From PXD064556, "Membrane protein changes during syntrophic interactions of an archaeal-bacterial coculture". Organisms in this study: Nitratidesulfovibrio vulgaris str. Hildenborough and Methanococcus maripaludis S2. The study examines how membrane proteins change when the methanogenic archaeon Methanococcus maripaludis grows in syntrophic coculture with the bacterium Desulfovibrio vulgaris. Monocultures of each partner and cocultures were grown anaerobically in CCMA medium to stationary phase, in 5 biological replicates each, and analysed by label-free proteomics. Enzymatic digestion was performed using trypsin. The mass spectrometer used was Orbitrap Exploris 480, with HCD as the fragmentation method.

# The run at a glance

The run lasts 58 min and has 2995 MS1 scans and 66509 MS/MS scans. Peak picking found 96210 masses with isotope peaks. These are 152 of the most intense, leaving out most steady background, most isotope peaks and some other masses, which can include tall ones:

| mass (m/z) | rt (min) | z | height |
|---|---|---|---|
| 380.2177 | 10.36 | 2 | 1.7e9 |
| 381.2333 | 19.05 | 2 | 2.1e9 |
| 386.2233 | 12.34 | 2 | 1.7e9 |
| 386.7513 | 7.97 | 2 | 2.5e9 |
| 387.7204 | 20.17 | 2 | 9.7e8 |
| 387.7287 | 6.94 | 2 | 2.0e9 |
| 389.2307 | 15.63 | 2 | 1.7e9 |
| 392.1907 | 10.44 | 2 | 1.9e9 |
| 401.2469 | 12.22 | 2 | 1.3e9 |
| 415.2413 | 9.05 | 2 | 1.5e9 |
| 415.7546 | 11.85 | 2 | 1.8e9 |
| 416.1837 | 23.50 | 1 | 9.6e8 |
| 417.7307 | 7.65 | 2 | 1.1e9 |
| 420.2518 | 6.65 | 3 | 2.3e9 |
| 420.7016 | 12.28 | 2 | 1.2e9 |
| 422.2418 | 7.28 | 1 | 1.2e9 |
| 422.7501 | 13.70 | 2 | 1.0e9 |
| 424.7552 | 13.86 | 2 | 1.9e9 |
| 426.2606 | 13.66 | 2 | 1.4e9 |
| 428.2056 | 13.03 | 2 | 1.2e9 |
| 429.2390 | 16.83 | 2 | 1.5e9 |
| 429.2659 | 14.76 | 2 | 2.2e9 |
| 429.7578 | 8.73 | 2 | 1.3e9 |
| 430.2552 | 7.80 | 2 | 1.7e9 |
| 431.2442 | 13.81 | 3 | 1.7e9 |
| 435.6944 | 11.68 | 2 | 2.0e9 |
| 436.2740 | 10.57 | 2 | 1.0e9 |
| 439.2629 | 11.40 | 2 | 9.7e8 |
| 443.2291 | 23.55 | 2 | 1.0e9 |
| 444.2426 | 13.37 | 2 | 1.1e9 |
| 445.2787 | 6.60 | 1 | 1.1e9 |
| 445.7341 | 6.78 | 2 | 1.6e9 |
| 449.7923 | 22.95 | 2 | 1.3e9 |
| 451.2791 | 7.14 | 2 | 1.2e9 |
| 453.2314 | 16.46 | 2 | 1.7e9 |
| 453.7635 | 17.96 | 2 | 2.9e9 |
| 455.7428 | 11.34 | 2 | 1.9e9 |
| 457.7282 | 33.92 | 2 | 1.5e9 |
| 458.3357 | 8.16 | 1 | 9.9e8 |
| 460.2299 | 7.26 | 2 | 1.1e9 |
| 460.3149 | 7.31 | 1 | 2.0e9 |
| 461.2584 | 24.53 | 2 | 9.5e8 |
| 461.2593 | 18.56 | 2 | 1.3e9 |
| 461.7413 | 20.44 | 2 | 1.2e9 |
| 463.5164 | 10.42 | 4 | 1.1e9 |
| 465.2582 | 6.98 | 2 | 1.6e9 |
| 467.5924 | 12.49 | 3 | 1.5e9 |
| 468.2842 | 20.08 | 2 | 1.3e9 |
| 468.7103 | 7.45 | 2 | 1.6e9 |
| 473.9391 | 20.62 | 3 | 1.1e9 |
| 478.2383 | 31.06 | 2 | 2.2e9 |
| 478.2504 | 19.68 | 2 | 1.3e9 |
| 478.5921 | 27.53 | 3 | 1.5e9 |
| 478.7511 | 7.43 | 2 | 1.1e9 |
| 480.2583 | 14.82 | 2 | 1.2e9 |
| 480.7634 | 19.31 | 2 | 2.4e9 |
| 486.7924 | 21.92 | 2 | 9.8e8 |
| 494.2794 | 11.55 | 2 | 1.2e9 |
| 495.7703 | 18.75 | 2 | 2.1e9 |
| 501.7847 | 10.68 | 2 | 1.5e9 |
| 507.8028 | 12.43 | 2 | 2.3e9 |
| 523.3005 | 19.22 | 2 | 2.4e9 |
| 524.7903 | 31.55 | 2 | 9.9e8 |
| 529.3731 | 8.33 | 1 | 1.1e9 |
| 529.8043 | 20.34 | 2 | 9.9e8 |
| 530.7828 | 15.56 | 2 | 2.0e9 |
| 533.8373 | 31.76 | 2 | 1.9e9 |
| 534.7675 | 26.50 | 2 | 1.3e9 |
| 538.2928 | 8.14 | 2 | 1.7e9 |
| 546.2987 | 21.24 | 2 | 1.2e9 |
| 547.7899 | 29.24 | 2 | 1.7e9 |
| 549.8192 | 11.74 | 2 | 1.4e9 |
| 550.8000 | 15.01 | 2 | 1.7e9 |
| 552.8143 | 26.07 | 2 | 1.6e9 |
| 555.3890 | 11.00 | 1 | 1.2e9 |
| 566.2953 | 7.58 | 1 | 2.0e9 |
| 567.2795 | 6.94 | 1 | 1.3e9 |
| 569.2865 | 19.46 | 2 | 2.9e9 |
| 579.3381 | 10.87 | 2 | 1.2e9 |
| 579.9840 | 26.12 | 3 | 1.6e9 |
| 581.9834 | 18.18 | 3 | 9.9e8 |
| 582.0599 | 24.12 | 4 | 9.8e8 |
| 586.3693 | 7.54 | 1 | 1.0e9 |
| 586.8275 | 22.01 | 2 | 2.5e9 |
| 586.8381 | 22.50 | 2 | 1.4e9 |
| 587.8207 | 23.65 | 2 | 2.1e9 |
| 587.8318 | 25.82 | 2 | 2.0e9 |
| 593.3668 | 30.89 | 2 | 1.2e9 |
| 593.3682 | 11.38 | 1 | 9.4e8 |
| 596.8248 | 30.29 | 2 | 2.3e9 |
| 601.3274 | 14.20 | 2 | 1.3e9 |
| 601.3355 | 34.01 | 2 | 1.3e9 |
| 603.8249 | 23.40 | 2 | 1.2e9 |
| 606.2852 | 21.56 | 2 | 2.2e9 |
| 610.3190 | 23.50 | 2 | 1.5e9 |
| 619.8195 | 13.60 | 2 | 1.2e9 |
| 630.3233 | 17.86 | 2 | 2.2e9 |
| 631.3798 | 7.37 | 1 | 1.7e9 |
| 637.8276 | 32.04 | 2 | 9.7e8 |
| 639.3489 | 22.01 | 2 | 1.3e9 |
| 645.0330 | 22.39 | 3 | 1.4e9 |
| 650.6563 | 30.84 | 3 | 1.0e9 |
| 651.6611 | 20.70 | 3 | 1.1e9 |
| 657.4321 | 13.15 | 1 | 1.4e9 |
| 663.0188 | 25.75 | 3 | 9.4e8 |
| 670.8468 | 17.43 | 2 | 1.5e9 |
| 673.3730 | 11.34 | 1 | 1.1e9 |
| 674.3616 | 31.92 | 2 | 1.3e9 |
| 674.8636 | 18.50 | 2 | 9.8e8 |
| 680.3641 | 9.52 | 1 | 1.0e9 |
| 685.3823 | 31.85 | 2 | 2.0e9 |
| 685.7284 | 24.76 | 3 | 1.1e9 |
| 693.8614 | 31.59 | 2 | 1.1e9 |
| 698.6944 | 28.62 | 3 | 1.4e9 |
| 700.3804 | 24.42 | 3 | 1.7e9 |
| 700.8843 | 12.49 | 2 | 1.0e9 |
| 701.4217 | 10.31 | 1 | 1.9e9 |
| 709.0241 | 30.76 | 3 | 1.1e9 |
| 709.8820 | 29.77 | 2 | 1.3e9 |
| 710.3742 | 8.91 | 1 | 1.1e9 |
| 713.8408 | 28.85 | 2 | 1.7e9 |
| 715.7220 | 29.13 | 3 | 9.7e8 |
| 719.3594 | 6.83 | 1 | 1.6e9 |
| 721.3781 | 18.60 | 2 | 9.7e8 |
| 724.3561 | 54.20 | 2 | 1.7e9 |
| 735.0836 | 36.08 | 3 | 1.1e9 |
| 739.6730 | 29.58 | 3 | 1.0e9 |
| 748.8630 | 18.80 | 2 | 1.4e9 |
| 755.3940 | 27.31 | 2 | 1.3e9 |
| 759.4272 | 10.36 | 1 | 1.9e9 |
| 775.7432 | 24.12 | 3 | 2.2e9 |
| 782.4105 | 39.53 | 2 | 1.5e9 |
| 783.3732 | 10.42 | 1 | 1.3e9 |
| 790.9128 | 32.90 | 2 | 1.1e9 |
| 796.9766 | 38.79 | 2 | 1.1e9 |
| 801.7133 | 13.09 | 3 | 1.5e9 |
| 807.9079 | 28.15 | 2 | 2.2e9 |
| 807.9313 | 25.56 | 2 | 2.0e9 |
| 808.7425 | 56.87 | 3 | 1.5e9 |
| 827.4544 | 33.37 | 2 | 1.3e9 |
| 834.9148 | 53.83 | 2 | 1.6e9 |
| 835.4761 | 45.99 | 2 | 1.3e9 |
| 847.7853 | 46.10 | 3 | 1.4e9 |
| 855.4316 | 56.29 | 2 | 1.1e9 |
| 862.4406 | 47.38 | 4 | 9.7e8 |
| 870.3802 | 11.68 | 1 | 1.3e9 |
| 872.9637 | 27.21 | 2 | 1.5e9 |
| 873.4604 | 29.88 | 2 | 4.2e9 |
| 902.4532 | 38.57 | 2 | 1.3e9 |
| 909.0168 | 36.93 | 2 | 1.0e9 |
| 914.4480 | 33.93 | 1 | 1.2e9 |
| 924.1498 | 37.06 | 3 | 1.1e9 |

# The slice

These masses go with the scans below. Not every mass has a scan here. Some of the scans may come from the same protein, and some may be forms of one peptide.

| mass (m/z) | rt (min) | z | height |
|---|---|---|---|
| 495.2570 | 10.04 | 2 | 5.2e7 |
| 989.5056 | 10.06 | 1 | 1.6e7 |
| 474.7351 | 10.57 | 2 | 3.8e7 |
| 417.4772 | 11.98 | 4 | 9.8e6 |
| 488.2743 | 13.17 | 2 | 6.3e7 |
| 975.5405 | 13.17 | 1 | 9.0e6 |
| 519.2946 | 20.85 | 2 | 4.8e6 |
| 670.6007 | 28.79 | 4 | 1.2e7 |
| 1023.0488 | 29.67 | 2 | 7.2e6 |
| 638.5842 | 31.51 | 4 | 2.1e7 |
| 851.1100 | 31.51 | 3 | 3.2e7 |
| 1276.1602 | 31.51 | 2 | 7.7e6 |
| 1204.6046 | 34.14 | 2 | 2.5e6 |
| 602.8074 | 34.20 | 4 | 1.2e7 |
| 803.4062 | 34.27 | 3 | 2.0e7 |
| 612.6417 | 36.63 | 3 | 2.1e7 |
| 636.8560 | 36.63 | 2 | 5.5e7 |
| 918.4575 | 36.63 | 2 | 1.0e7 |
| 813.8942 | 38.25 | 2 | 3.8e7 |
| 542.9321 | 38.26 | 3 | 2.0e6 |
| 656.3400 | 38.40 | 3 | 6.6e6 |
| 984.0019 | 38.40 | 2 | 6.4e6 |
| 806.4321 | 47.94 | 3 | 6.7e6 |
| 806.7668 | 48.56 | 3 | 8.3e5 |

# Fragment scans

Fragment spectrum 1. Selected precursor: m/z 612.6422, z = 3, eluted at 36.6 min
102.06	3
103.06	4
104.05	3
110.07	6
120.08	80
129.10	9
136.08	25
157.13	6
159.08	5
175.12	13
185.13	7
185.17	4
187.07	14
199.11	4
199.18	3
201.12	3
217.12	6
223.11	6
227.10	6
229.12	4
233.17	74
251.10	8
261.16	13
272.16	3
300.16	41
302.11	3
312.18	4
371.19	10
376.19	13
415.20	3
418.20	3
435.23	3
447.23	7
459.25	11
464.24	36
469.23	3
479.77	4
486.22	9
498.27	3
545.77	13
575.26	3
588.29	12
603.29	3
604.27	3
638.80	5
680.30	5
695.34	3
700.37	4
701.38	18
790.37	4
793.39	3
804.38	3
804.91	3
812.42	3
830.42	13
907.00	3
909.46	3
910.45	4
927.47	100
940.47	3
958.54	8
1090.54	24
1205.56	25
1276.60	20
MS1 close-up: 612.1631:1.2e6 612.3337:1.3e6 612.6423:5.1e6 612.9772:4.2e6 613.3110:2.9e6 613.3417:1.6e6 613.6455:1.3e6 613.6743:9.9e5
Peak labels:
175.12,y1 +R
312.18,y2 +H
459.25,y3 +F
588.29,y4 +E
701.38,y5 +L
830.42,y6 +E
927.47,y7 +P
464.24,y7^2+
1090.54,y8 +Y
545.77,y8^2+
1205.56,y9 +D
603.29,y9^2+
1276.60,y10 +A
638.80,y10^2+
695.34,y11^2+ +L
261.16,b2 +FI
376.19,b3 +D
447.23,b4 +A
909.46,y7-H2O
910.45,y7-NH3
233.17,a2
157.13,int. AL-CO
159.08,int. DA-CO
185.13,int. AL
187.07,int. DA
199.11,int. PE-CO
201.12,int. ID-CO
227.10,int. PE
229.12,int. ID
300.16,int. IDA
371.19,int. DALA
102.06,immonium E
110.07,immonium H
120.08,immonium F
136.08,immonium Y
Putative IDs: {"FIDALADYPELEFHR": 0.99}
Source protein: Aminotransferase, DegT/DnrJ/EryC1/StrS family (DVU_0352, Q72F62, Nitratidesulfovibrio vulgaris)

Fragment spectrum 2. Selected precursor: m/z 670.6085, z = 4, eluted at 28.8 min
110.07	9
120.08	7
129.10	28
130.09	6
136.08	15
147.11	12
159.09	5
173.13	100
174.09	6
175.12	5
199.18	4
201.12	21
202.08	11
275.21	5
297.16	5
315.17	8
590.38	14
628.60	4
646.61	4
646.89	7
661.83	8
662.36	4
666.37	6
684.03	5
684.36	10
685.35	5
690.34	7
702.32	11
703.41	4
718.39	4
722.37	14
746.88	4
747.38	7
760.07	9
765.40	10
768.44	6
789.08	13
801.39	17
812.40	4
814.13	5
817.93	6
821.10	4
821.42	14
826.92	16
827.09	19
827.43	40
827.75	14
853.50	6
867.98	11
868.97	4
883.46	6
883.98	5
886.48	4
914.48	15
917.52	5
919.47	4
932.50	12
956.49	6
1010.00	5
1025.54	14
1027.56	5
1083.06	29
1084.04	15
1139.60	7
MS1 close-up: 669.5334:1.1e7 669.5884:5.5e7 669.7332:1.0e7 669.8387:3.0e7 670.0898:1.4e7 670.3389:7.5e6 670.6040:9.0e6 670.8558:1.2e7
Peak labels:
147.11,y1 +K
275.21,y2 +K
590.38,y5 +PFA
666.37,y12^2+
883.46,y16^2+
702.32,b6
801.39,b7 +V
914.48,b8 +I
1027.56,b9 +I
129.10,y1-H2O
130.09,y1-NH3
817.93,y15-H2O^2+
919.47,b17-H2O^2+
886.48,a8
110.07,immonium H
120.08,immonium F
136.08,immonium Y
Putative IDs: {"FRPGDEVIIPSHTFTASAYPFAKK": 0.90}
Source protein: Aminotransferase, DegT/DnrJ/EryC1/StrS family (DVU_0352, Q72F62, Nitratidesulfovibrio vulgaris)

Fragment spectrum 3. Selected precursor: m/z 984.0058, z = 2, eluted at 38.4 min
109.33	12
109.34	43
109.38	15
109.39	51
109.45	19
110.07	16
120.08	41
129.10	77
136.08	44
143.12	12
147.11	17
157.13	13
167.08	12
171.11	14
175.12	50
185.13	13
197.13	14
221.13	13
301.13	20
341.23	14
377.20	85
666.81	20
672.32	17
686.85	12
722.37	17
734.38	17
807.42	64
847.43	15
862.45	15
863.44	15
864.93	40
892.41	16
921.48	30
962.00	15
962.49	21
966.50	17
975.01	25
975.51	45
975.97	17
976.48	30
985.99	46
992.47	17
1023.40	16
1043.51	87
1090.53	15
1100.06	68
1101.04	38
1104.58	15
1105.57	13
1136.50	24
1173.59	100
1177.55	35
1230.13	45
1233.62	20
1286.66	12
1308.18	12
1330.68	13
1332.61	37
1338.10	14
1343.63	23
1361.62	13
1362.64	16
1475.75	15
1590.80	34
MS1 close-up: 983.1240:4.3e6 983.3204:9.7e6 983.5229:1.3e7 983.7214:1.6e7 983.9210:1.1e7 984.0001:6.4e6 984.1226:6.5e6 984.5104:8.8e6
Peak labels:
175.12,y1 +R
377.20,y3 +AM
862.45,y8
975.51,y9 +I
1104.58,y10 +E
1233.62,y11 +E
1362.64,y12 +E
185.13,b2 +AL
341.23,b3 +R
734.38,b6 +YTE
863.44,b7 +E
992.47,b8 +E
1105.57,b9 +I
1475.75,b13
1590.80,b14 +D
157.13,a2
975.01,parent-H2O^2+
136.08,immonium Y
Putative IDs: {"ALRYTEEEIATVVDAMR": 0.99}
Source protein: Aminotransferase, DegT/DnrJ/EryC1/StrS family (DVU_0352, Q72F62, Nitratidesulfovibrio vulgaris)

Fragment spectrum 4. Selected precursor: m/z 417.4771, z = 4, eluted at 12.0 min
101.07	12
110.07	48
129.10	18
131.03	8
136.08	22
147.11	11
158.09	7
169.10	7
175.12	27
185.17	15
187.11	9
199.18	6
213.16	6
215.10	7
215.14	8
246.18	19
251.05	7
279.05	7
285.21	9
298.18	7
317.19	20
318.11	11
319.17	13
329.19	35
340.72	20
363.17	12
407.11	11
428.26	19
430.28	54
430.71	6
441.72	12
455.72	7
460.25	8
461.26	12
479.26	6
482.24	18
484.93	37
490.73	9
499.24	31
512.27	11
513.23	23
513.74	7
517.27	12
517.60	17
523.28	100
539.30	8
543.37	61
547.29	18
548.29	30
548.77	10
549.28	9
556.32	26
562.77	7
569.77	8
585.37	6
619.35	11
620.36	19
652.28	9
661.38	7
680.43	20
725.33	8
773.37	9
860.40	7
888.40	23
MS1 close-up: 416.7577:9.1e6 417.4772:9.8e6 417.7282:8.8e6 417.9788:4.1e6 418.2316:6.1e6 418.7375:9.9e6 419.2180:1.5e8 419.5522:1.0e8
Peak labels:
175.12,y1 +R
317.19,y3 +AA
430.28,y4 +L
543.37,y5 +L
680.43,y6 +H
340.72,y6^2+
484.93,y12^3+
523.28,y13^3+ +D
215.10,b2 +VD
562.77,b9^2+
158.09,y1-NH3
187.11,a2
110.07,immonium H
136.08,immonium Y
Putative IDs: {"VDTTRHNYHLLAAR": 0.99}
Source protein: Aminotransferase, DegT/DnrJ/EryC1/StrS family (DVU_0352, Q72F62, Nitratidesulfovibrio vulgaris)

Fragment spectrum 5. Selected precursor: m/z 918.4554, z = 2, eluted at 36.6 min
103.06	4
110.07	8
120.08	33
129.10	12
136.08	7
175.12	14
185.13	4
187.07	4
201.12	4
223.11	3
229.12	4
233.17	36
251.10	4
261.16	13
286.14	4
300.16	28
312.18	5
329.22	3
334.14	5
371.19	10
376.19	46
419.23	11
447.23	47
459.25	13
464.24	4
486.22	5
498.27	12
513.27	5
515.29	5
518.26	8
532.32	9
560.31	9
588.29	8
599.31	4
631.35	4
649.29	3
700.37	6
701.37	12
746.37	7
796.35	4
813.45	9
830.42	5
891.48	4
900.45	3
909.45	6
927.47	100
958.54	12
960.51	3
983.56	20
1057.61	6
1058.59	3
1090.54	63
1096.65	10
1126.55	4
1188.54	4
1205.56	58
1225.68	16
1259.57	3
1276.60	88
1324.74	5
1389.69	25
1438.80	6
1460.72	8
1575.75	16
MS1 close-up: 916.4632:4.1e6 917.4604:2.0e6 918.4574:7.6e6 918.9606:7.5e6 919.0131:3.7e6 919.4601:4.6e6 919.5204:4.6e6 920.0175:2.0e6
The same neutral mass as scan 1, at another charge and at about the same time. Recurring here: scan 1's y4, y5, y6, y7, y7^2+, y8, y9 and y10.
Peak labels:
175.12,y1 +R
312.18,y2 +H
459.25,y3 +F
588.29,y4 +E
701.37,y5 +L
830.42,y6 +E
927.47,y7 +P
464.24,y7^2+
1090.54,y8 +Y
1205.56,y9 +D
1276.60,y10 +A
1389.69,y11 +L
1460.72,y12 +A
1575.75,y13 +D
261.16,b2 +FI
376.19,b3 +D
447.23,b4 +A
560.31,b5 +L
631.35,b6 +A
746.37,b7 +D
1188.54,y9-NH3
1259.57,y10-NH3
233.17,a2
419.23,a4
532.32,a5
909.45,parent-H2O^2+
185.13,int. AL
187.07,int. DA
201.12,int. ID-CO
229.12,int. ID
300.16,int. IDA
371.19,int. DALA
110.07,immonium H
120.08,immonium F
136.08,immonium Y
Putative IDs: {"FIDALADYPELEFHR": 0.99}
Source protein: Aminotransferase, DegT/DnrJ/EryC1/StrS family (DVU_0352, Q72F62, Nitratidesulfovibrio vulgaris)
Likely co-fragmented peptide: VADLNVEIGIITTPPER, charge 2, m/z 919.02; its peaks: b3 286.14, y4 498.27, b5 513.27, y5 599.31, y6 700.37, y7 813.45, y9 983.56, y10 1096.65, y11 1225.68, y13 1438.80

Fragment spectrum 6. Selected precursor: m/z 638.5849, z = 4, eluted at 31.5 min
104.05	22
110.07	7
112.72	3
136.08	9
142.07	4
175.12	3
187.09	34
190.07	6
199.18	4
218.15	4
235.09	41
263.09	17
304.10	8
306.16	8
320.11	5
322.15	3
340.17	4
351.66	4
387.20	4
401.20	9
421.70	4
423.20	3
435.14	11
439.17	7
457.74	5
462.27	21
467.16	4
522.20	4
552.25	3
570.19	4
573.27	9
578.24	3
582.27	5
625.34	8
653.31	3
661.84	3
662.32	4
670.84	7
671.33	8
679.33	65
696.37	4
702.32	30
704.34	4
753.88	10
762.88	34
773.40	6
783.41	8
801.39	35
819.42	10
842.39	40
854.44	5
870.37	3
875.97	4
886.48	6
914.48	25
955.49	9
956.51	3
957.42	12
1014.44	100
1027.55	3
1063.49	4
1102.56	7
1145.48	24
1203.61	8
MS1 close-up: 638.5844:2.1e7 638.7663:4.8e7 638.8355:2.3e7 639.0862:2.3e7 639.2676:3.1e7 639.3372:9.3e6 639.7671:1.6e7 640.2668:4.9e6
Compared with scan 2, the neutral mass is about 128.09 Da lighter. Recurring here: scan 2's b6, b7, b8 and b9. Moved by the same mass, divided by the ion's charge: scan 2's y5 to 462.27 (y4 here), y16^2+ to 819.42 (y15^2+ here).
Peak labels:
218.15,y2 +AK
462.27,y4 +PF
625.34,y5 +Y
696.37,y6 +A
783.41,y7 +S
854.44,y8 +A
955.49,y9 +T
1102.56,y10 +F
1203.61,y11 +T
670.84,y12^2+ +H
762.88,y14^2+ +PS
819.42,y15^2+ +I
875.97,y16^2+ +I
702.32,b6
351.66,b6^2+
801.39,b7 +V
401.20,b7^2+
914.48,b8 +I
457.74,b8^2+
1027.55,b9 +I
661.84,y12-H2O^2+
662.32,y12-NH3^2+
753.88,y14-H2O^2+
773.40,a7
886.48,a8
322.15,int. PSH
423.20,int. PSHT
110.07,immonium H
136.08,immonium Y
Putative IDs: {"FRPGDEVIIPSHTFTASAYPFAK": 0.99}
Source protein: Aminotransferase, DegT/DnrJ/EryC1/StrS family (DVU_0352, Q72F62, Nitratidesulfovibrio vulgaris)
Likely co-fragmented peptide: MMGDYPFEMR, charge 2, m/z 638.77; its peaks: y1 175.12, b2 263.09, y2 306.16, b3 320.11, b4 435.14, y4 582.27, y5 679.33, y6 842.39, y7 957.42, y8 1014.44, y9 1145.48

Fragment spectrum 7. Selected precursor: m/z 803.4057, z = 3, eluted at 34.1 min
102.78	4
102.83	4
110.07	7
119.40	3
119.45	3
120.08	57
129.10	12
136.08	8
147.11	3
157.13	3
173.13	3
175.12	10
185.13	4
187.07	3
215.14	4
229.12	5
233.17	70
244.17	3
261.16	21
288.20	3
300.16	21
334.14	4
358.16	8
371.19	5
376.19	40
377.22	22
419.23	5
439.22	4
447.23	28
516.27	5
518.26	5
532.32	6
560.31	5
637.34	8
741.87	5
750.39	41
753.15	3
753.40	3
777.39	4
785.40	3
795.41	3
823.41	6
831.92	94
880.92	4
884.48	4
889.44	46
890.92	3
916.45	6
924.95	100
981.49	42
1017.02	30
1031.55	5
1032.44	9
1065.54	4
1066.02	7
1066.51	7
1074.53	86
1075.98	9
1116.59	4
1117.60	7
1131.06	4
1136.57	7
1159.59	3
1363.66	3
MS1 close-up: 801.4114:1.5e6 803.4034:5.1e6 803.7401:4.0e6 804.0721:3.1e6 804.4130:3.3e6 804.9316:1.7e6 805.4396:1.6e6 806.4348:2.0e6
Against scan 1, this peptide measures about 572.29 Da heavier. Recurring here: scan 1's b2, b3, b4 and y1. Shifted by that mass, divided by the ion's charge: that scan's y2 to 884.48 (y7 here), y3 to 1031.55 (y8 here), y7^2+ to 750.39 (y12^2+ here), y8^2+ to 831.92 (y13^2+ here), y9^2+ to 889.44 (y14^2+ here).
Peak labels:
175.12,y1 +R
377.22,y3 +TT
884.48,y7
1031.55,y8 +F
516.27,y8^2+
637.34,y10^2+ +LE
750.39,y12^2+ +PE
831.92,y13^2+ +Y
889.44,y14^2+ +D
924.95,y15^2+ +A
981.49,y16^2+ +L
1017.02,y17^2+ +A
1074.53,y18^2+ +D
1131.06,y19^2+ +I
261.16,b2 +FI
376.19,b3 +D
447.23,b4 +A
560.31,b5 +L
741.87,y12-NH3^2+
823.41,y13-NH3^2+
880.92,y14-NH3^2+
1066.02,y18-NH3^2+
233.17,a2
419.23,a4
532.32,a5
157.13,int. AL-CO
185.13,int. AL
187.07,int. DA
229.12,int. ID
300.16,int. IDA
371.19,int. DALA
110.07,immonium H
120.08,immonium F
136.08,immonium Y
Putative IDs: {"FIDALADYPELEFHRVDTTR": 0.99}
Source protein: Aminotransferase, DegT/DnrJ/EryC1/StrS family (DVU_0352, Q72F62, Nitratidesulfovibrio vulgaris)

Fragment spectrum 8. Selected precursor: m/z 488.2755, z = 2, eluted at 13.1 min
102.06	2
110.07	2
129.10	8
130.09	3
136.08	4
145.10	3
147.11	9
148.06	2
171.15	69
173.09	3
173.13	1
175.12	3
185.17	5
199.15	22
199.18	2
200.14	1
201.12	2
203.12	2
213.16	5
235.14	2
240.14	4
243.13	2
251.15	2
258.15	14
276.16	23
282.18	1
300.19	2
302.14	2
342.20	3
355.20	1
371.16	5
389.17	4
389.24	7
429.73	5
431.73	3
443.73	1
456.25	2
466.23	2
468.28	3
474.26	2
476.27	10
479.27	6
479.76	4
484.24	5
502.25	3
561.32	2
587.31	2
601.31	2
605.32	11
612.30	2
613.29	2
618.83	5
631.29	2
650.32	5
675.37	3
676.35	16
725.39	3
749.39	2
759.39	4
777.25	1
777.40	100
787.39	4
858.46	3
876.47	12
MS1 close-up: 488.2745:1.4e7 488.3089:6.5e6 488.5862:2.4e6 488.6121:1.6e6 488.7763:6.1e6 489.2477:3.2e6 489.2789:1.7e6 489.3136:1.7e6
Peak labels:
147.11,y1 +K
276.16,y2 +E
389.24,y3 +I
476.27,y4 +S
605.32,y5 +E
676.35,y6 +A
777.40,y7 +T
876.47,y8 +V
199.15,b2 +VV
300.19,b3 +T
587.31,b6 +AES
129.10,y1-H2O
130.09,y1-NH3
258.15,y2-H2O
759.39,y7-H2O
858.46,y8-H2O
429.73,y8-H2O^2+
282.18,b3-H2O
171.15,a2
479.27,parent-H2O^2+
479.76,parent-NH3^2+
145.10,int. TA-CO
173.09,int. TA
173.13,int. VT-CO
201.12,int. VT
243.13,int. IE
302.14,int. TAE
389.17,int. TAES
102.06,immonium E
Putative IDs: {"VVTAESIEK": 0.99}
Source protein: Aminotransferase, DegT/DnrJ/EryC1/StrS family (DVU_0352, Q72F62, Nitratidesulfovibrio vulgaris)

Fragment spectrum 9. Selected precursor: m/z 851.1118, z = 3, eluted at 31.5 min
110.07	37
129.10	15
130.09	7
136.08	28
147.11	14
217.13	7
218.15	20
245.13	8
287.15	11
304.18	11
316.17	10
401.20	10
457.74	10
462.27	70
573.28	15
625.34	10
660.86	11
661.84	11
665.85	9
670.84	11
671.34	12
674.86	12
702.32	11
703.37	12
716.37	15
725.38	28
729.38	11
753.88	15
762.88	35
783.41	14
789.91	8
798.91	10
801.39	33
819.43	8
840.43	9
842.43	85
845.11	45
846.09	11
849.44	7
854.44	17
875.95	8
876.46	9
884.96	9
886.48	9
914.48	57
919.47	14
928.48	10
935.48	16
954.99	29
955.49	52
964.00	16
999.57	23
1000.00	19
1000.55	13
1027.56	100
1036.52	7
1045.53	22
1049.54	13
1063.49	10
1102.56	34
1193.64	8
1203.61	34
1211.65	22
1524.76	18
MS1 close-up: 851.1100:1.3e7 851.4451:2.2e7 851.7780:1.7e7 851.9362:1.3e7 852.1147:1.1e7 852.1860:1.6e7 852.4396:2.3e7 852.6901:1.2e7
The same neutral mass as scan 6, in a different charge state and at about the same time. Recurring here: scan 6's y7, y8, y9, y10, y11, y12^2+, y14^2+ and y15^2+.
Peak labels:
147.11,y1 +K
218.15,y2 +A
462.27,y4 +PF
625.34,y5 +Y
783.41,y7 +SA
854.44,y8 +A
955.49,y9 +T
1102.56,y10 +F
1203.61,y11 +T
670.84,y12^2+ +H
1524.76,y14 +PS
762.88,y14^2+
819.43,y15^2+ +I
304.18,b2 +FR
573.28,b5 +PGD
702.32,b6 +E
801.39,b7 +V
401.20,b7^2+
914.48,b8 +I
457.74,b8^2+
1027.56,b9 +I
1211.65,b11 +PS
674.86,b12^2+ +H
725.38,b13^2+ +T
798.91,b14^2+ +F
849.44,b15^2+ +T
884.96,b16^2+ +A
928.48,b17^2+ +S
964.00,b18^2+ +A
1045.53,b19^2+ +Y
129.10,y1-H2O
130.09,y1-NH3
661.84,y12-H2O^2+
753.88,y14-H2O^2+
287.15,b2-NH3
1193.64,b11-H2O
665.85,b12-H2O^2+
716.37,b13-H2O^2+
789.91,b14-H2O^2+
840.43,b15-H2O^2+
919.47,b17-H2O^2+
954.99,b18-H2O^2+
1036.52,b19-H2O^2+
886.48,a8
999.57,a9
845.11,parent-H2O^3+
217.13,int. PF-CO
245.13,int. PF
316.17,int. PFA
110.07,immonium H
136.08,immonium Y
671.34,y12^2+ M+1
Putative IDs: {"FRPGDEVIIPSHTFTASAYPFAK": 0.99}
Source protein: Aminotransferase, DegT/DnrJ/EryC1/StrS family (DVU_0352, Q72F62, Nitratidesulfovibrio vulgaris)

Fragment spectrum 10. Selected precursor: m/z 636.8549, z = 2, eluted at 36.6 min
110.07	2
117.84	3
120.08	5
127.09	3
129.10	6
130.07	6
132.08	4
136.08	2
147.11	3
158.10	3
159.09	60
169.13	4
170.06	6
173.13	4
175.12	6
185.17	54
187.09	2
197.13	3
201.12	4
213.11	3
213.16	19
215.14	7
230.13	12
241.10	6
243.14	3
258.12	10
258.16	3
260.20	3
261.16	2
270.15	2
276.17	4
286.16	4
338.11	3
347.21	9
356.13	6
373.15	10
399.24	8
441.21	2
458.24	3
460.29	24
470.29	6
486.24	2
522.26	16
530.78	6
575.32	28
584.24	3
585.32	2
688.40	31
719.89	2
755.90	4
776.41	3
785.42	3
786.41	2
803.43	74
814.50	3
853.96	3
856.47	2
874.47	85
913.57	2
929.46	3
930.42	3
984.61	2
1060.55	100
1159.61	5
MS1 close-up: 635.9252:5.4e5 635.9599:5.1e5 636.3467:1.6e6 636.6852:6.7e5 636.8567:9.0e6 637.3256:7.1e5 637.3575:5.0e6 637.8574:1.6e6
Peak labels:
175.12,y1 +R
276.17,y2 +T
347.21,y3 +A
460.29,y4 +L
575.32,y5 +D
688.40,y6 +I
803.43,y7 +D
874.47,y8 +A
1060.55,y9 +W
530.78,y9^2+
1159.61,y10 +V
213.16,b2 +LV
399.24,b3 +W
258.16,y2-H2O
785.42,y7-H2O
522.26,y9-NH3^2+
185.17,a2
230.13,int. WA-CO
258.12,int. WA
286.16,int. VW
373.15,int. WAD
486.24,int. WADI
159.09,immonium W
Putative IDs: {"LVWADIDLATR": 0.99}
Source protein: Aminotransferase, DegT/DnrJ/EryC1/StrS family (DVU_0352, Q72F62, Nitratidesulfovibrio vulgaris)

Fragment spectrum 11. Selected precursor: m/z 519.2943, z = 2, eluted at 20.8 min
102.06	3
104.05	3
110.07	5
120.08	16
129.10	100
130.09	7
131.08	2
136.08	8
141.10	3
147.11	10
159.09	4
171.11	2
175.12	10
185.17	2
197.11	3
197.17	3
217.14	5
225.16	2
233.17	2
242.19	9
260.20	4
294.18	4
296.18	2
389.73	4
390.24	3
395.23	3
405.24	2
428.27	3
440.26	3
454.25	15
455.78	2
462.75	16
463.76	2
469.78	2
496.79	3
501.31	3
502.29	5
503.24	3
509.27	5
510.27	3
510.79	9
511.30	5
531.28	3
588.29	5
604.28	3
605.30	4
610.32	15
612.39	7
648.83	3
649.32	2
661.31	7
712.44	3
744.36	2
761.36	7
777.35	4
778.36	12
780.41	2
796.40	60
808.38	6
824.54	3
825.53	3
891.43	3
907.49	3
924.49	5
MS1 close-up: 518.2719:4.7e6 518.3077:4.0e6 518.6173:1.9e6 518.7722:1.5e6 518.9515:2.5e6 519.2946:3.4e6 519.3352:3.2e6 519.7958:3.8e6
Peak labels:
147.11,y1 +K
294.18,y2 +F
395.23,y3 +T
509.27,y4 +N
610.32,y5 +T
796.40,y6 +W
924.49,y7 +K
462.75,y7^2+
242.19,b2 +LK
428.27,b3 +W
129.10,y1-H2O
130.09,y1-NH3
225.16,b2-NH3
511.30,b4-H2O
120.08,immonium F
159.09,immonium W
Putative IDs: {"LKWTNTFK": 0.99}
Source protein: Large ribosomal subunit protein eL24 (rpl24e, P61123, Methanococcus maripaludis)

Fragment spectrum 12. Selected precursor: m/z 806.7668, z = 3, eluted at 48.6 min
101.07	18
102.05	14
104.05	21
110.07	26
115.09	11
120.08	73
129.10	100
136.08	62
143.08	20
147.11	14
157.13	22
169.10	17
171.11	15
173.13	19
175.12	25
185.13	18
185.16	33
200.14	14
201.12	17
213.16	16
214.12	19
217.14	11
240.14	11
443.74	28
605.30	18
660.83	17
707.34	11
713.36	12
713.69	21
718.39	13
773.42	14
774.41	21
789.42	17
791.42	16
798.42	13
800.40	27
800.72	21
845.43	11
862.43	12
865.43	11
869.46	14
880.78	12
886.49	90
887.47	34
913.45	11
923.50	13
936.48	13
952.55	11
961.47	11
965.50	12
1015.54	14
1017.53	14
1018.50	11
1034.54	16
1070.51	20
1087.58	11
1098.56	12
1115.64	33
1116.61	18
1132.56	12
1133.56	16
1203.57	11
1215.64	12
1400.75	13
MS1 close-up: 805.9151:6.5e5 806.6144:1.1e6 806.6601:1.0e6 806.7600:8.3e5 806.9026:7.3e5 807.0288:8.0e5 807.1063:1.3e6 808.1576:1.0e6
Peak labels:
175.12,y1 +R
605.30,y5
718.39,y6 +I
789.42,y7 +A
886.49,y8 +P
443.74,y8^2+
1017.53,y9 +M
1132.56,y10 +D
1203.57,y11 +A
185.13,b2 +AI
952.55,b9
1115.64,b10 +Y
1400.75,b13 +VAD
869.46,y8-NH3
157.13,a2
104.05,immonium M
110.07,immonium H
136.08,immonium Y
1133.56,y10 M+1
Putative IDs: {"AIVVVHLYGYVADMPAIMDLAR as its M+1 isotope": 0.99}
Source protein: Aminotransferase, DegT/DnrJ/EryC1/StrS family (DVU_0352, Q72F62, Nitratidesulfovibrio vulgaris)

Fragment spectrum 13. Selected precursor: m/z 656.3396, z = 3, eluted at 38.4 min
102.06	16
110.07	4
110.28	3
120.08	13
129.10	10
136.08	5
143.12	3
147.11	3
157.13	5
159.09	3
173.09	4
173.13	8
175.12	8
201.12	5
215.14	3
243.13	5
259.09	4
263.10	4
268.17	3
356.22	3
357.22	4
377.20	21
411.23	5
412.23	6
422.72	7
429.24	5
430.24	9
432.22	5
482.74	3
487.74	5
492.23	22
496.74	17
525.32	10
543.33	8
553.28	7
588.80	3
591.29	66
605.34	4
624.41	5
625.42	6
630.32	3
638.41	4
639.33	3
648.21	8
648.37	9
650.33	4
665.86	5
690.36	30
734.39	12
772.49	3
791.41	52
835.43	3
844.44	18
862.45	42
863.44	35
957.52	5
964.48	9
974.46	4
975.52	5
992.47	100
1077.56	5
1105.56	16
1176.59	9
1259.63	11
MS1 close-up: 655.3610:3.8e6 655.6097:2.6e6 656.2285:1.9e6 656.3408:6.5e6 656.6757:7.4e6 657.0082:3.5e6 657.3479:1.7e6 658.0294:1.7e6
The same neutral mass as scan 3, in a different charge state and at about the same time. Recurring here: that scan's b6, b8, b9, y1, y3 and y8.
Peak labels:
175.12,y1 +R
377.20,y3 +AM
492.23,y4 +D
591.29,y5 +V
690.36,y6 +V
791.41,y7 +T
862.45,y8 +A
605.34,b5
734.39,b6 +E
432.22,b7^2+ +E
992.47,b8 +E
496.74,b8^2+
1105.56,b9 +I
553.28,b9^2+
1176.59,b10 +A
588.80,b10^2+
639.33,b11^2+ +T
844.44,y8-H2O
422.72,y8-H2O^2+
957.52,y9-H2O
974.46,b8-H2O
487.74,b8-H2O^2+
1259.63,b11-H2O
630.32,b11-H2O^2+
157.13,a2
964.48,a8
1077.56,a9
650.33,parent-H2O^3+
173.09,int. AT
173.13,int. TV-CO
201.12,int. TV
215.14,int. EI-CO
243.13,int. EI
259.09,int. EE
102.06,immonium E
136.08,immonium Y
Putative IDs: {"ALRYTEEEIATVVDAMR": 0.99}
Source protein: Aminotransferase, DegT/DnrJ/EryC1/StrS family (DVU_0352, Q72F62, Nitratidesulfovibrio vulgaris)

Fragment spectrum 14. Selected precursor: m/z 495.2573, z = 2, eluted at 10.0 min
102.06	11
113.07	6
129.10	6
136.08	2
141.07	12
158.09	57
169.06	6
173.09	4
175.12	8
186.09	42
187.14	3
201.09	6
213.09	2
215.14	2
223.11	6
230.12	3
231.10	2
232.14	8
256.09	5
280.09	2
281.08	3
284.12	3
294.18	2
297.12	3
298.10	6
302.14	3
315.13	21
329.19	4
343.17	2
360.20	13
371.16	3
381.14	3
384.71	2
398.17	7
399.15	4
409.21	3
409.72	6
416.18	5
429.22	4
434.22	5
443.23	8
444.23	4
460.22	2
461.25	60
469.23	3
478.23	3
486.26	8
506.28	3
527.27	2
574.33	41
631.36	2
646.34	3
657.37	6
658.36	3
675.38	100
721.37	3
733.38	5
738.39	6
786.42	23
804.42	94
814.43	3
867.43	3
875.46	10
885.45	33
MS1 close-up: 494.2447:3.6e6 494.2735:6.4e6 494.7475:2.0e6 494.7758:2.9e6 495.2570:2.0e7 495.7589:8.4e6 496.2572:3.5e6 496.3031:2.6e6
Peak labels:
175.12,y1 +R
232.14,y2 +G
360.20,y3 +Q
461.25,y4 +T
574.33,y5 +L
675.38,y6 +T
804.42,y7 +E
875.46,y8 +A
186.09,b2 +NA
315.13,b3 +E
416.18,b4 +T
343.17,y3-NH3
444.23,y4-NH3
657.37,y6-H2O
658.36,y6-NH3
329.19,y6-H2O^2+
786.42,y7-H2O
429.22,y8-H2O^2+
169.06,b2-NH3
297.12,b3-H2O
298.10,b3-NH3
398.17,b4-H2O
399.15,b4-NH3
158.09,a2
173.09,int. AE-CO
187.14,int. TL-CO
201.09,int. AE
213.09,int. ET-H2O
215.14,int. TL
230.12,int. TQ
231.10,int. ET
284.12,int. AET-H2O
302.14,int. AET
102.06,immonium E
Putative IDs: {"NAETLTQGR": 0.99}
Source protein: Aminotransferase, DegT/DnrJ/EryC1/StrS family (DVU_0352, Q72F62, Nitratidesulfovibrio vulgaris)

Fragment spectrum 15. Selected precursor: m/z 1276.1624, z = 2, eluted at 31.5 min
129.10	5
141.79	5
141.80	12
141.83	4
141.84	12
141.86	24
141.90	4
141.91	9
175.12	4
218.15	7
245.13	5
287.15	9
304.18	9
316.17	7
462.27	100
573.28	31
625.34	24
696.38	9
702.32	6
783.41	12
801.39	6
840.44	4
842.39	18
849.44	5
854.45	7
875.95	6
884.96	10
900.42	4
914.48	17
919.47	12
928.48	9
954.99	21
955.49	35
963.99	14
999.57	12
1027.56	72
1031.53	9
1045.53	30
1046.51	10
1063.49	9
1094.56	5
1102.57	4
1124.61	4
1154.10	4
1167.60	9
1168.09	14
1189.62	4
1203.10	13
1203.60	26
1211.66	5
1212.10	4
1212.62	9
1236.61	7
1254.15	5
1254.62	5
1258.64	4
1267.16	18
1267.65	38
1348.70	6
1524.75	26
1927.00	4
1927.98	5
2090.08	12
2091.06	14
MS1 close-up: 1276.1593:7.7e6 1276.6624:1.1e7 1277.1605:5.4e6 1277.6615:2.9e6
The same neutral mass as scan 6, at another charge and at about the same time. The peaks in common include that scan's y5, y6, y7, y8, y9, y10, y11 and y16^2+.
Peak labels:
218.15,y2 +AK
462.27,y4 +PF
625.34,y5 +Y
696.38,y6 +A
783.41,y7 +S
854.45,y8 +A
955.49,y9 +T
1102.57,y10 +F
1203.60,y11 +T
1524.75,y14 +PSH
875.95,y16^2+ +II
304.18,b2 +FR
573.28,b5 +PGD
702.32,b6 +E
801.39,b7 +V
914.48,b8 +I
1027.56,b9 +I
1124.61,b10 +P
1211.66,b11 +S
1348.70,b12 +H
849.44,b15^2+ +TFT
884.96,b16^2+ +A
928.48,b17^2+ +S
1927.00,b18 +A
963.99,b18^2+
1045.53,b19^2+ +Y
1167.60,b21^2+ +PF
1203.10,b22^2+ +A
129.10,y1-H2O
287.15,b2-NH3
840.44,b15-H2O^2+
919.47,b17-H2O^2+
954.99,b18-H2O^2+
999.57,a9
1267.16,parent-H2O^2+
1267.65,parent-NH3^2+
245.13,int. PF
316.17,int. PFA
1168.09,b21^2+ M+1
Putative IDs: {"FRPGDEVIIPSHTFTASAYPFAK": 0.99}
Source protein: Aminotransferase, DegT/DnrJ/EryC1/StrS family (DVU_0352, Q72F62, Nitratidesulfovibrio vulgaris)

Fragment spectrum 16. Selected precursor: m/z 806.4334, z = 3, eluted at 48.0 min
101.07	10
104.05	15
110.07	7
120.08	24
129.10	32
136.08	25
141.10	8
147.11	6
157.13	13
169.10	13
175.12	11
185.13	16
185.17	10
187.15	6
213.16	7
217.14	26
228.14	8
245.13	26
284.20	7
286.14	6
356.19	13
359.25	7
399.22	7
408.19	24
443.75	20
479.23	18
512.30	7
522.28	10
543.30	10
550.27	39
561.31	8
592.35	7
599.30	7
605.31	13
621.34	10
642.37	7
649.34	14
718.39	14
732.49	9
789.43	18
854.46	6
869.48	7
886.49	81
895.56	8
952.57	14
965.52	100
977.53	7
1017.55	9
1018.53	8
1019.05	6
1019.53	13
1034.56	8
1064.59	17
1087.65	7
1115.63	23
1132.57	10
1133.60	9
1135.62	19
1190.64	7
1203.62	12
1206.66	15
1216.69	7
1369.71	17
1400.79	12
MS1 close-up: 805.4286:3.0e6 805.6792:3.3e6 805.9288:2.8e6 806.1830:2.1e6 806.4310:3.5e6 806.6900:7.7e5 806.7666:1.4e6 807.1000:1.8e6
Peak labels:
175.12,y1 +R
359.25,y3 +LA
605.31,y5 +MD
718.39,y6 +I
789.43,y7 +A
886.49,y8 +P
443.75,y8^2+
1017.55,y9 +M
1132.57,y10 +D
185.13,b2 +AI
284.20,b3 +V
732.49,b7
895.56,b8 +Y
952.57,b9 +G
1115.63,b10 +Y
1400.79,b13 +VAD
157.13,a2
286.14,int. VAD
104.05,immonium M
110.07,immonium H
136.08,immonium Y
Putative IDs: {"AIVVVHLYGYVADMPAIMDLAR": 0.99}
Source protein: Aminotransferase, DegT/DnrJ/EryC1/StrS family (DVU_0352, Q72F62, Nitratidesulfovibrio vulgaris)

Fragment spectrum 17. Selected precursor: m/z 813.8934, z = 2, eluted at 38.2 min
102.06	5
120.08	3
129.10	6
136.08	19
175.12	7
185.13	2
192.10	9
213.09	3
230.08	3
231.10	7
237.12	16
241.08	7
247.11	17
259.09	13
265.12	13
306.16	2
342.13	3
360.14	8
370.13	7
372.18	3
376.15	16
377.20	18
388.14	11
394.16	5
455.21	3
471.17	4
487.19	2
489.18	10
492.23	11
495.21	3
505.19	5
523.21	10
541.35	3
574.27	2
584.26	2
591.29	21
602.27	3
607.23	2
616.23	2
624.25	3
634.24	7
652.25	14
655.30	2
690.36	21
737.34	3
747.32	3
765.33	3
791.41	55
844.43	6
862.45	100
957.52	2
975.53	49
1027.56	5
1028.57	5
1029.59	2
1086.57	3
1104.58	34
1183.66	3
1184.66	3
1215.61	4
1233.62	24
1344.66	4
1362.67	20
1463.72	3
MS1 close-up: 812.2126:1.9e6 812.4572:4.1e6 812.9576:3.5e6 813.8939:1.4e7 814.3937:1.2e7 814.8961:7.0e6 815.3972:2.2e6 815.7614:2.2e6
Against scan 13, this peptide measures about 340.22 Da lighter. Shared peaks include that scan's y1, y3, y4, y5, y6, y7 and y8. Moved by the same mass: that scan's b5 to 265.12 (b2 here), b6 to 394.16 (b3 here), b8 to 652.25 (b5 here), b9 to 765.33 (b6 here).
Peak labels:
175.12,y1 +R
306.16,y2 +M
377.20,y3 +A
492.23,y4 +D
591.29,y5 +V
690.36,y6 +V
791.41,y7 +T
862.45,y8 +A
975.53,y9 +I
1104.58,y10 +E
1233.62,y11 +E
1362.67,y12 +E
1463.72,y13 +T
265.12,b2 +YT
394.16,b3 +E
523.21,b4 +E
652.25,b5 +E
765.33,b6 +I
574.27,y5-NH3
844.43,y8-H2O
957.52,y9-H2O
1086.57,y10-H2O
1215.61,y11-H2O
1344.66,y12-H2O
247.11,b2-H2O
376.15,b3-H2O
505.19,b4-H2O
634.24,b5-H2O
747.32,b6-H2O
237.12,a2
495.21,a4
624.25,a5
737.34,a6
185.13,int. IA
213.09,int. TE-H2O
231.10,int. TE
241.08,int. EE-H2O
259.09,int. EE
342.13,int. TEE-H2O
360.14,int. TEE
370.13,int. EEE-H2O
372.18,int. EEI
388.14,int. EEE
102.06,immonium E
136.08,immonium Y
Putative IDs: {"YTEEEIATVVDAMR": 0.99}
Source protein: Aminotransferase, DegT/DnrJ/EryC1/StrS family (DVU_0352, Q72F62, Nitratidesulfovibrio vulgaris)

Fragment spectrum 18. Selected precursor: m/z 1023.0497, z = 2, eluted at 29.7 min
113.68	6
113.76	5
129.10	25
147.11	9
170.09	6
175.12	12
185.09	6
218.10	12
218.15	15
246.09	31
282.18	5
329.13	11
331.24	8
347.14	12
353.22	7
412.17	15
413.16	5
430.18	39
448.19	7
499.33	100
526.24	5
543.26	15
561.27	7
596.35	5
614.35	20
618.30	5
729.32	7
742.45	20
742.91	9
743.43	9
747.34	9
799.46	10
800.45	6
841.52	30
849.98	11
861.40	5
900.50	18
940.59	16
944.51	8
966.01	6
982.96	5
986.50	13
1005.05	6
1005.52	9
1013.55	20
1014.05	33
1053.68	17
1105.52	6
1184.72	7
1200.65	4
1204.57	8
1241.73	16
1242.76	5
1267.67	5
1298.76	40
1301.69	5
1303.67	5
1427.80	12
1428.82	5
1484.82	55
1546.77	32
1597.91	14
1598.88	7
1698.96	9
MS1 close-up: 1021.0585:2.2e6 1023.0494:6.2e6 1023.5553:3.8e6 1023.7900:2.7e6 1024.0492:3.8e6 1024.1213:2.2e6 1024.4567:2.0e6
Peak labels:
147.11,y1 +K
218.15,y2 +A
331.24,y3 +L
499.33,y5 +PA
614.35,y6 +D
742.45,y7 +K
841.52,y8 +V
940.59,y9 +V
1053.68,y10 +L
1184.72,y11 +M
1241.73,y12 +G
1298.76,y13 +G
1427.80,y14 +E
1484.82,y15 +G
742.91,y15^2+
1597.91,y16 +L
799.46,y16^2+
1698.96,y17 +T
849.98,y17^2+
900.50,y18^2+ +T
966.01,y19^2+ +M
246.09,b2 +NM
347.14,b3 +T
448.19,b4 +T
561.27,b5 +L
618.30,b6 +G
747.34,b7 +E
1204.57,b12
1546.77,b15 +VKD
129.10,y1-H2O
596.35,y6-H2O
329.13,b3-H2O
430.18,b4-H2O
543.26,b5-H2O
729.32,b7-H2O
218.10,a2
1014.05,parent-H2O^2+
282.18,int. PAL
353.22,int. PALA
Putative IDs: {"NMTTLGEGGMLVVKDPALAK": 0.99}
Source protein: Aminotransferase, DegT/DnrJ/EryC1/StrS family (DVU_0352, Q72F62, Nitratidesulfovibrio vulgaris)

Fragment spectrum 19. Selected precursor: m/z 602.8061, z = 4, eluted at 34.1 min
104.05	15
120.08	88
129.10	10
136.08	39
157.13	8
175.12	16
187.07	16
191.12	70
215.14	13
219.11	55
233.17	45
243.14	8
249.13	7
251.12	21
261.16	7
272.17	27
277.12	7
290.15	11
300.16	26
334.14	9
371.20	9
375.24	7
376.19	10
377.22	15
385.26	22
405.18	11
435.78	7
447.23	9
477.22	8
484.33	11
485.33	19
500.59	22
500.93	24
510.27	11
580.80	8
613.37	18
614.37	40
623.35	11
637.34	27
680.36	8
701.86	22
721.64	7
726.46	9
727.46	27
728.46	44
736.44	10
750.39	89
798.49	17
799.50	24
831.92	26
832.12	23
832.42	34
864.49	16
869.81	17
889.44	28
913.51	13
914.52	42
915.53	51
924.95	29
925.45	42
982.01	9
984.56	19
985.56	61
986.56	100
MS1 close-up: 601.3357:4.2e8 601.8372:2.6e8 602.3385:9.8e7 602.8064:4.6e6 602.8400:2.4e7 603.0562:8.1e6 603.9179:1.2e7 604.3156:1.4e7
Same neutral mass as scan 7, in a different charge state and at about the same time. Recurring here: scan 7's b4, y1, y3, y10^2+, y12^2+, y13^2+, y14^2+ and y15^2+.
Peak labels:
175.12,y1 +R
377.22,y3 +TT
580.80,y9^2+
637.34,y10^2+ +L
701.86,y11^2+ +E
750.39,y12^2+ +P
500.59,y12^3+
831.92,y13^2+ +Y
889.44,y14^2+ +D
924.95,y15^2+ +A
261.16,b2 +FI
376.19,b3 +D
447.23,b4 +A
233.17,a2
300.16,int. IDA
371.20,int. DALA
120.08,immonium F
136.08,immonium Y
500.93,y12^3+ M+1
832.42,y13^2+ M+1
925.45,y15^2+ M+1
Putative IDs: {"FIDALADYPELEFHRVDTTR": 0.99}
Source protein: Aminotransferase, DegT/DnrJ/EryC1/StrS family (DVU_0352, Q72F62, Nitratidesulfovibrio vulgaris)
Likely co-fragmented peptide: AFADALEVIPR, charge 2, m/z 601.34; its peaks: b2 219.11, y2 272.17, b3 290.15, y3 385.26, b4 405.18, y4 484.33, y5 613.37, y6 726.46

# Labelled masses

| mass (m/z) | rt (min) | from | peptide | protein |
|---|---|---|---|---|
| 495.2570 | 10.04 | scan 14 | NAETLTQGR | Aminotransferase, DegT/DnrJ/EryC1/StrS family (Q72F62) |
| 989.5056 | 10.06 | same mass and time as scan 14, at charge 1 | NAETLTQGR | Aminotransferase, DegT/DnrJ/EryC1/StrS family (Q72F62) |
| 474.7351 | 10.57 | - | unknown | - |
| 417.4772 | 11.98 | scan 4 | VDTTRHNYHLLAAR | Aminotransferase, DegT/DnrJ/EryC1/StrS family (Q72F62) |
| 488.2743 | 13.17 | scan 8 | VVTAESIEK | Aminotransferase, DegT/DnrJ/EryC1/StrS family (Q72F62) |
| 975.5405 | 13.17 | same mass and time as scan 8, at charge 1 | VVTAESIEK | Aminotransferase, DegT/DnrJ/EryC1/StrS family (Q72F62) |
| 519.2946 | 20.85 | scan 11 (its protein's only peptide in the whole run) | LKWTNTFK | rpl24e (rests on one peptide) |
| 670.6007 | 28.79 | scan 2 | FRPGDEVIIPSHTFTASAYPFAKK | Aminotransferase, DegT/DnrJ/EryC1/StrS family (Q72F62) |
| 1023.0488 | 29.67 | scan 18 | NMTTLGEGGMLVVKDPALAK | Aminotransferase, DegT/DnrJ/EryC1/StrS family (Q72F62) |
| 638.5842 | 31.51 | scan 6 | FRPGDEVIIPSHTFTASAYPFAK | Aminotransferase, DegT/DnrJ/EryC1/StrS family (Q72F62) |
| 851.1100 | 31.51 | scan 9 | FRPGDEVIIPSHTFTASAYPFAK | Aminotransferase, DegT/DnrJ/EryC1/StrS family (Q72F62) |
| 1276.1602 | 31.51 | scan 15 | FRPGDEVIIPSHTFTASAYPFAK | Aminotransferase, DegT/DnrJ/EryC1/StrS family (Q72F62) |
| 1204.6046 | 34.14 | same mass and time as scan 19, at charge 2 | FIDALADYPELEFHRVDTTR | Aminotransferase, DegT/DnrJ/EryC1/StrS family (Q72F62) |
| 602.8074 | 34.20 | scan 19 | FIDALADYPELEFHRVDTTR | Aminotransferase, DegT/DnrJ/EryC1/StrS family (Q72F62) |
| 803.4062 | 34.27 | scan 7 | FIDALADYPELEFHRVDTTR | Aminotransferase, DegT/DnrJ/EryC1/StrS family (Q72F62) |
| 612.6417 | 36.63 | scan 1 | FIDALADYPELEFHR | Aminotransferase, DegT/DnrJ/EryC1/StrS family (Q72F62) |
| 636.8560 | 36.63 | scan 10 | LVWADIDLATR | Aminotransferase, DegT/DnrJ/EryC1/StrS family (Q72F62) |
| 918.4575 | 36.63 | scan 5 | FIDALADYPELEFHR | Aminotransferase, DegT/DnrJ/EryC1/StrS family (Q72F62) |
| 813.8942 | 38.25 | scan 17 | YTEEEIATVVDAMR | Aminotransferase, DegT/DnrJ/EryC1/StrS family (Q72F62) |
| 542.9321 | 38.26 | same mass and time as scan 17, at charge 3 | YTEEEIATVVDAMR | Aminotransferase, DegT/DnrJ/EryC1/StrS family (Q72F62) |
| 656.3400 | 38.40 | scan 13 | ALRYTEEEIATVVDAMR | Aminotransferase, DegT/DnrJ/EryC1/StrS family (Q72F62) |
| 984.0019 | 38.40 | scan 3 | ALRYTEEEIATVVDAMR | Aminotransferase, DegT/DnrJ/EryC1/StrS family (Q72F62) |
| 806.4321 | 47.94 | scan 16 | AIVVVHLYGYVADMPAIMDLAR | Aminotransferase, DegT/DnrJ/EryC1/StrS family (Q72F62) |
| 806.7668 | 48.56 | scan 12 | AIVVVHLYGYVADMPAIMDLAR as its M+1 isotope | Aminotransferase, DegT/DnrJ/EryC1/StrS family (Q72F62) |

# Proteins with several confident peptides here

- Scans 1, 2, 3, 4, 5, 6, 7, 8, 9, 10, 12, 13, 14, 15, 16, 17, 18 and 19: 12 peptides of Aminotransferase, DegT/DnrJ/EryC1/StrS family (DVU_0352, Q72F62, Nitratidesulfovibrio vulgaris). These scans cover residues 11-36, 73-96, 100-119, 127-148, 187-206 and 280-308 of its 393 residues.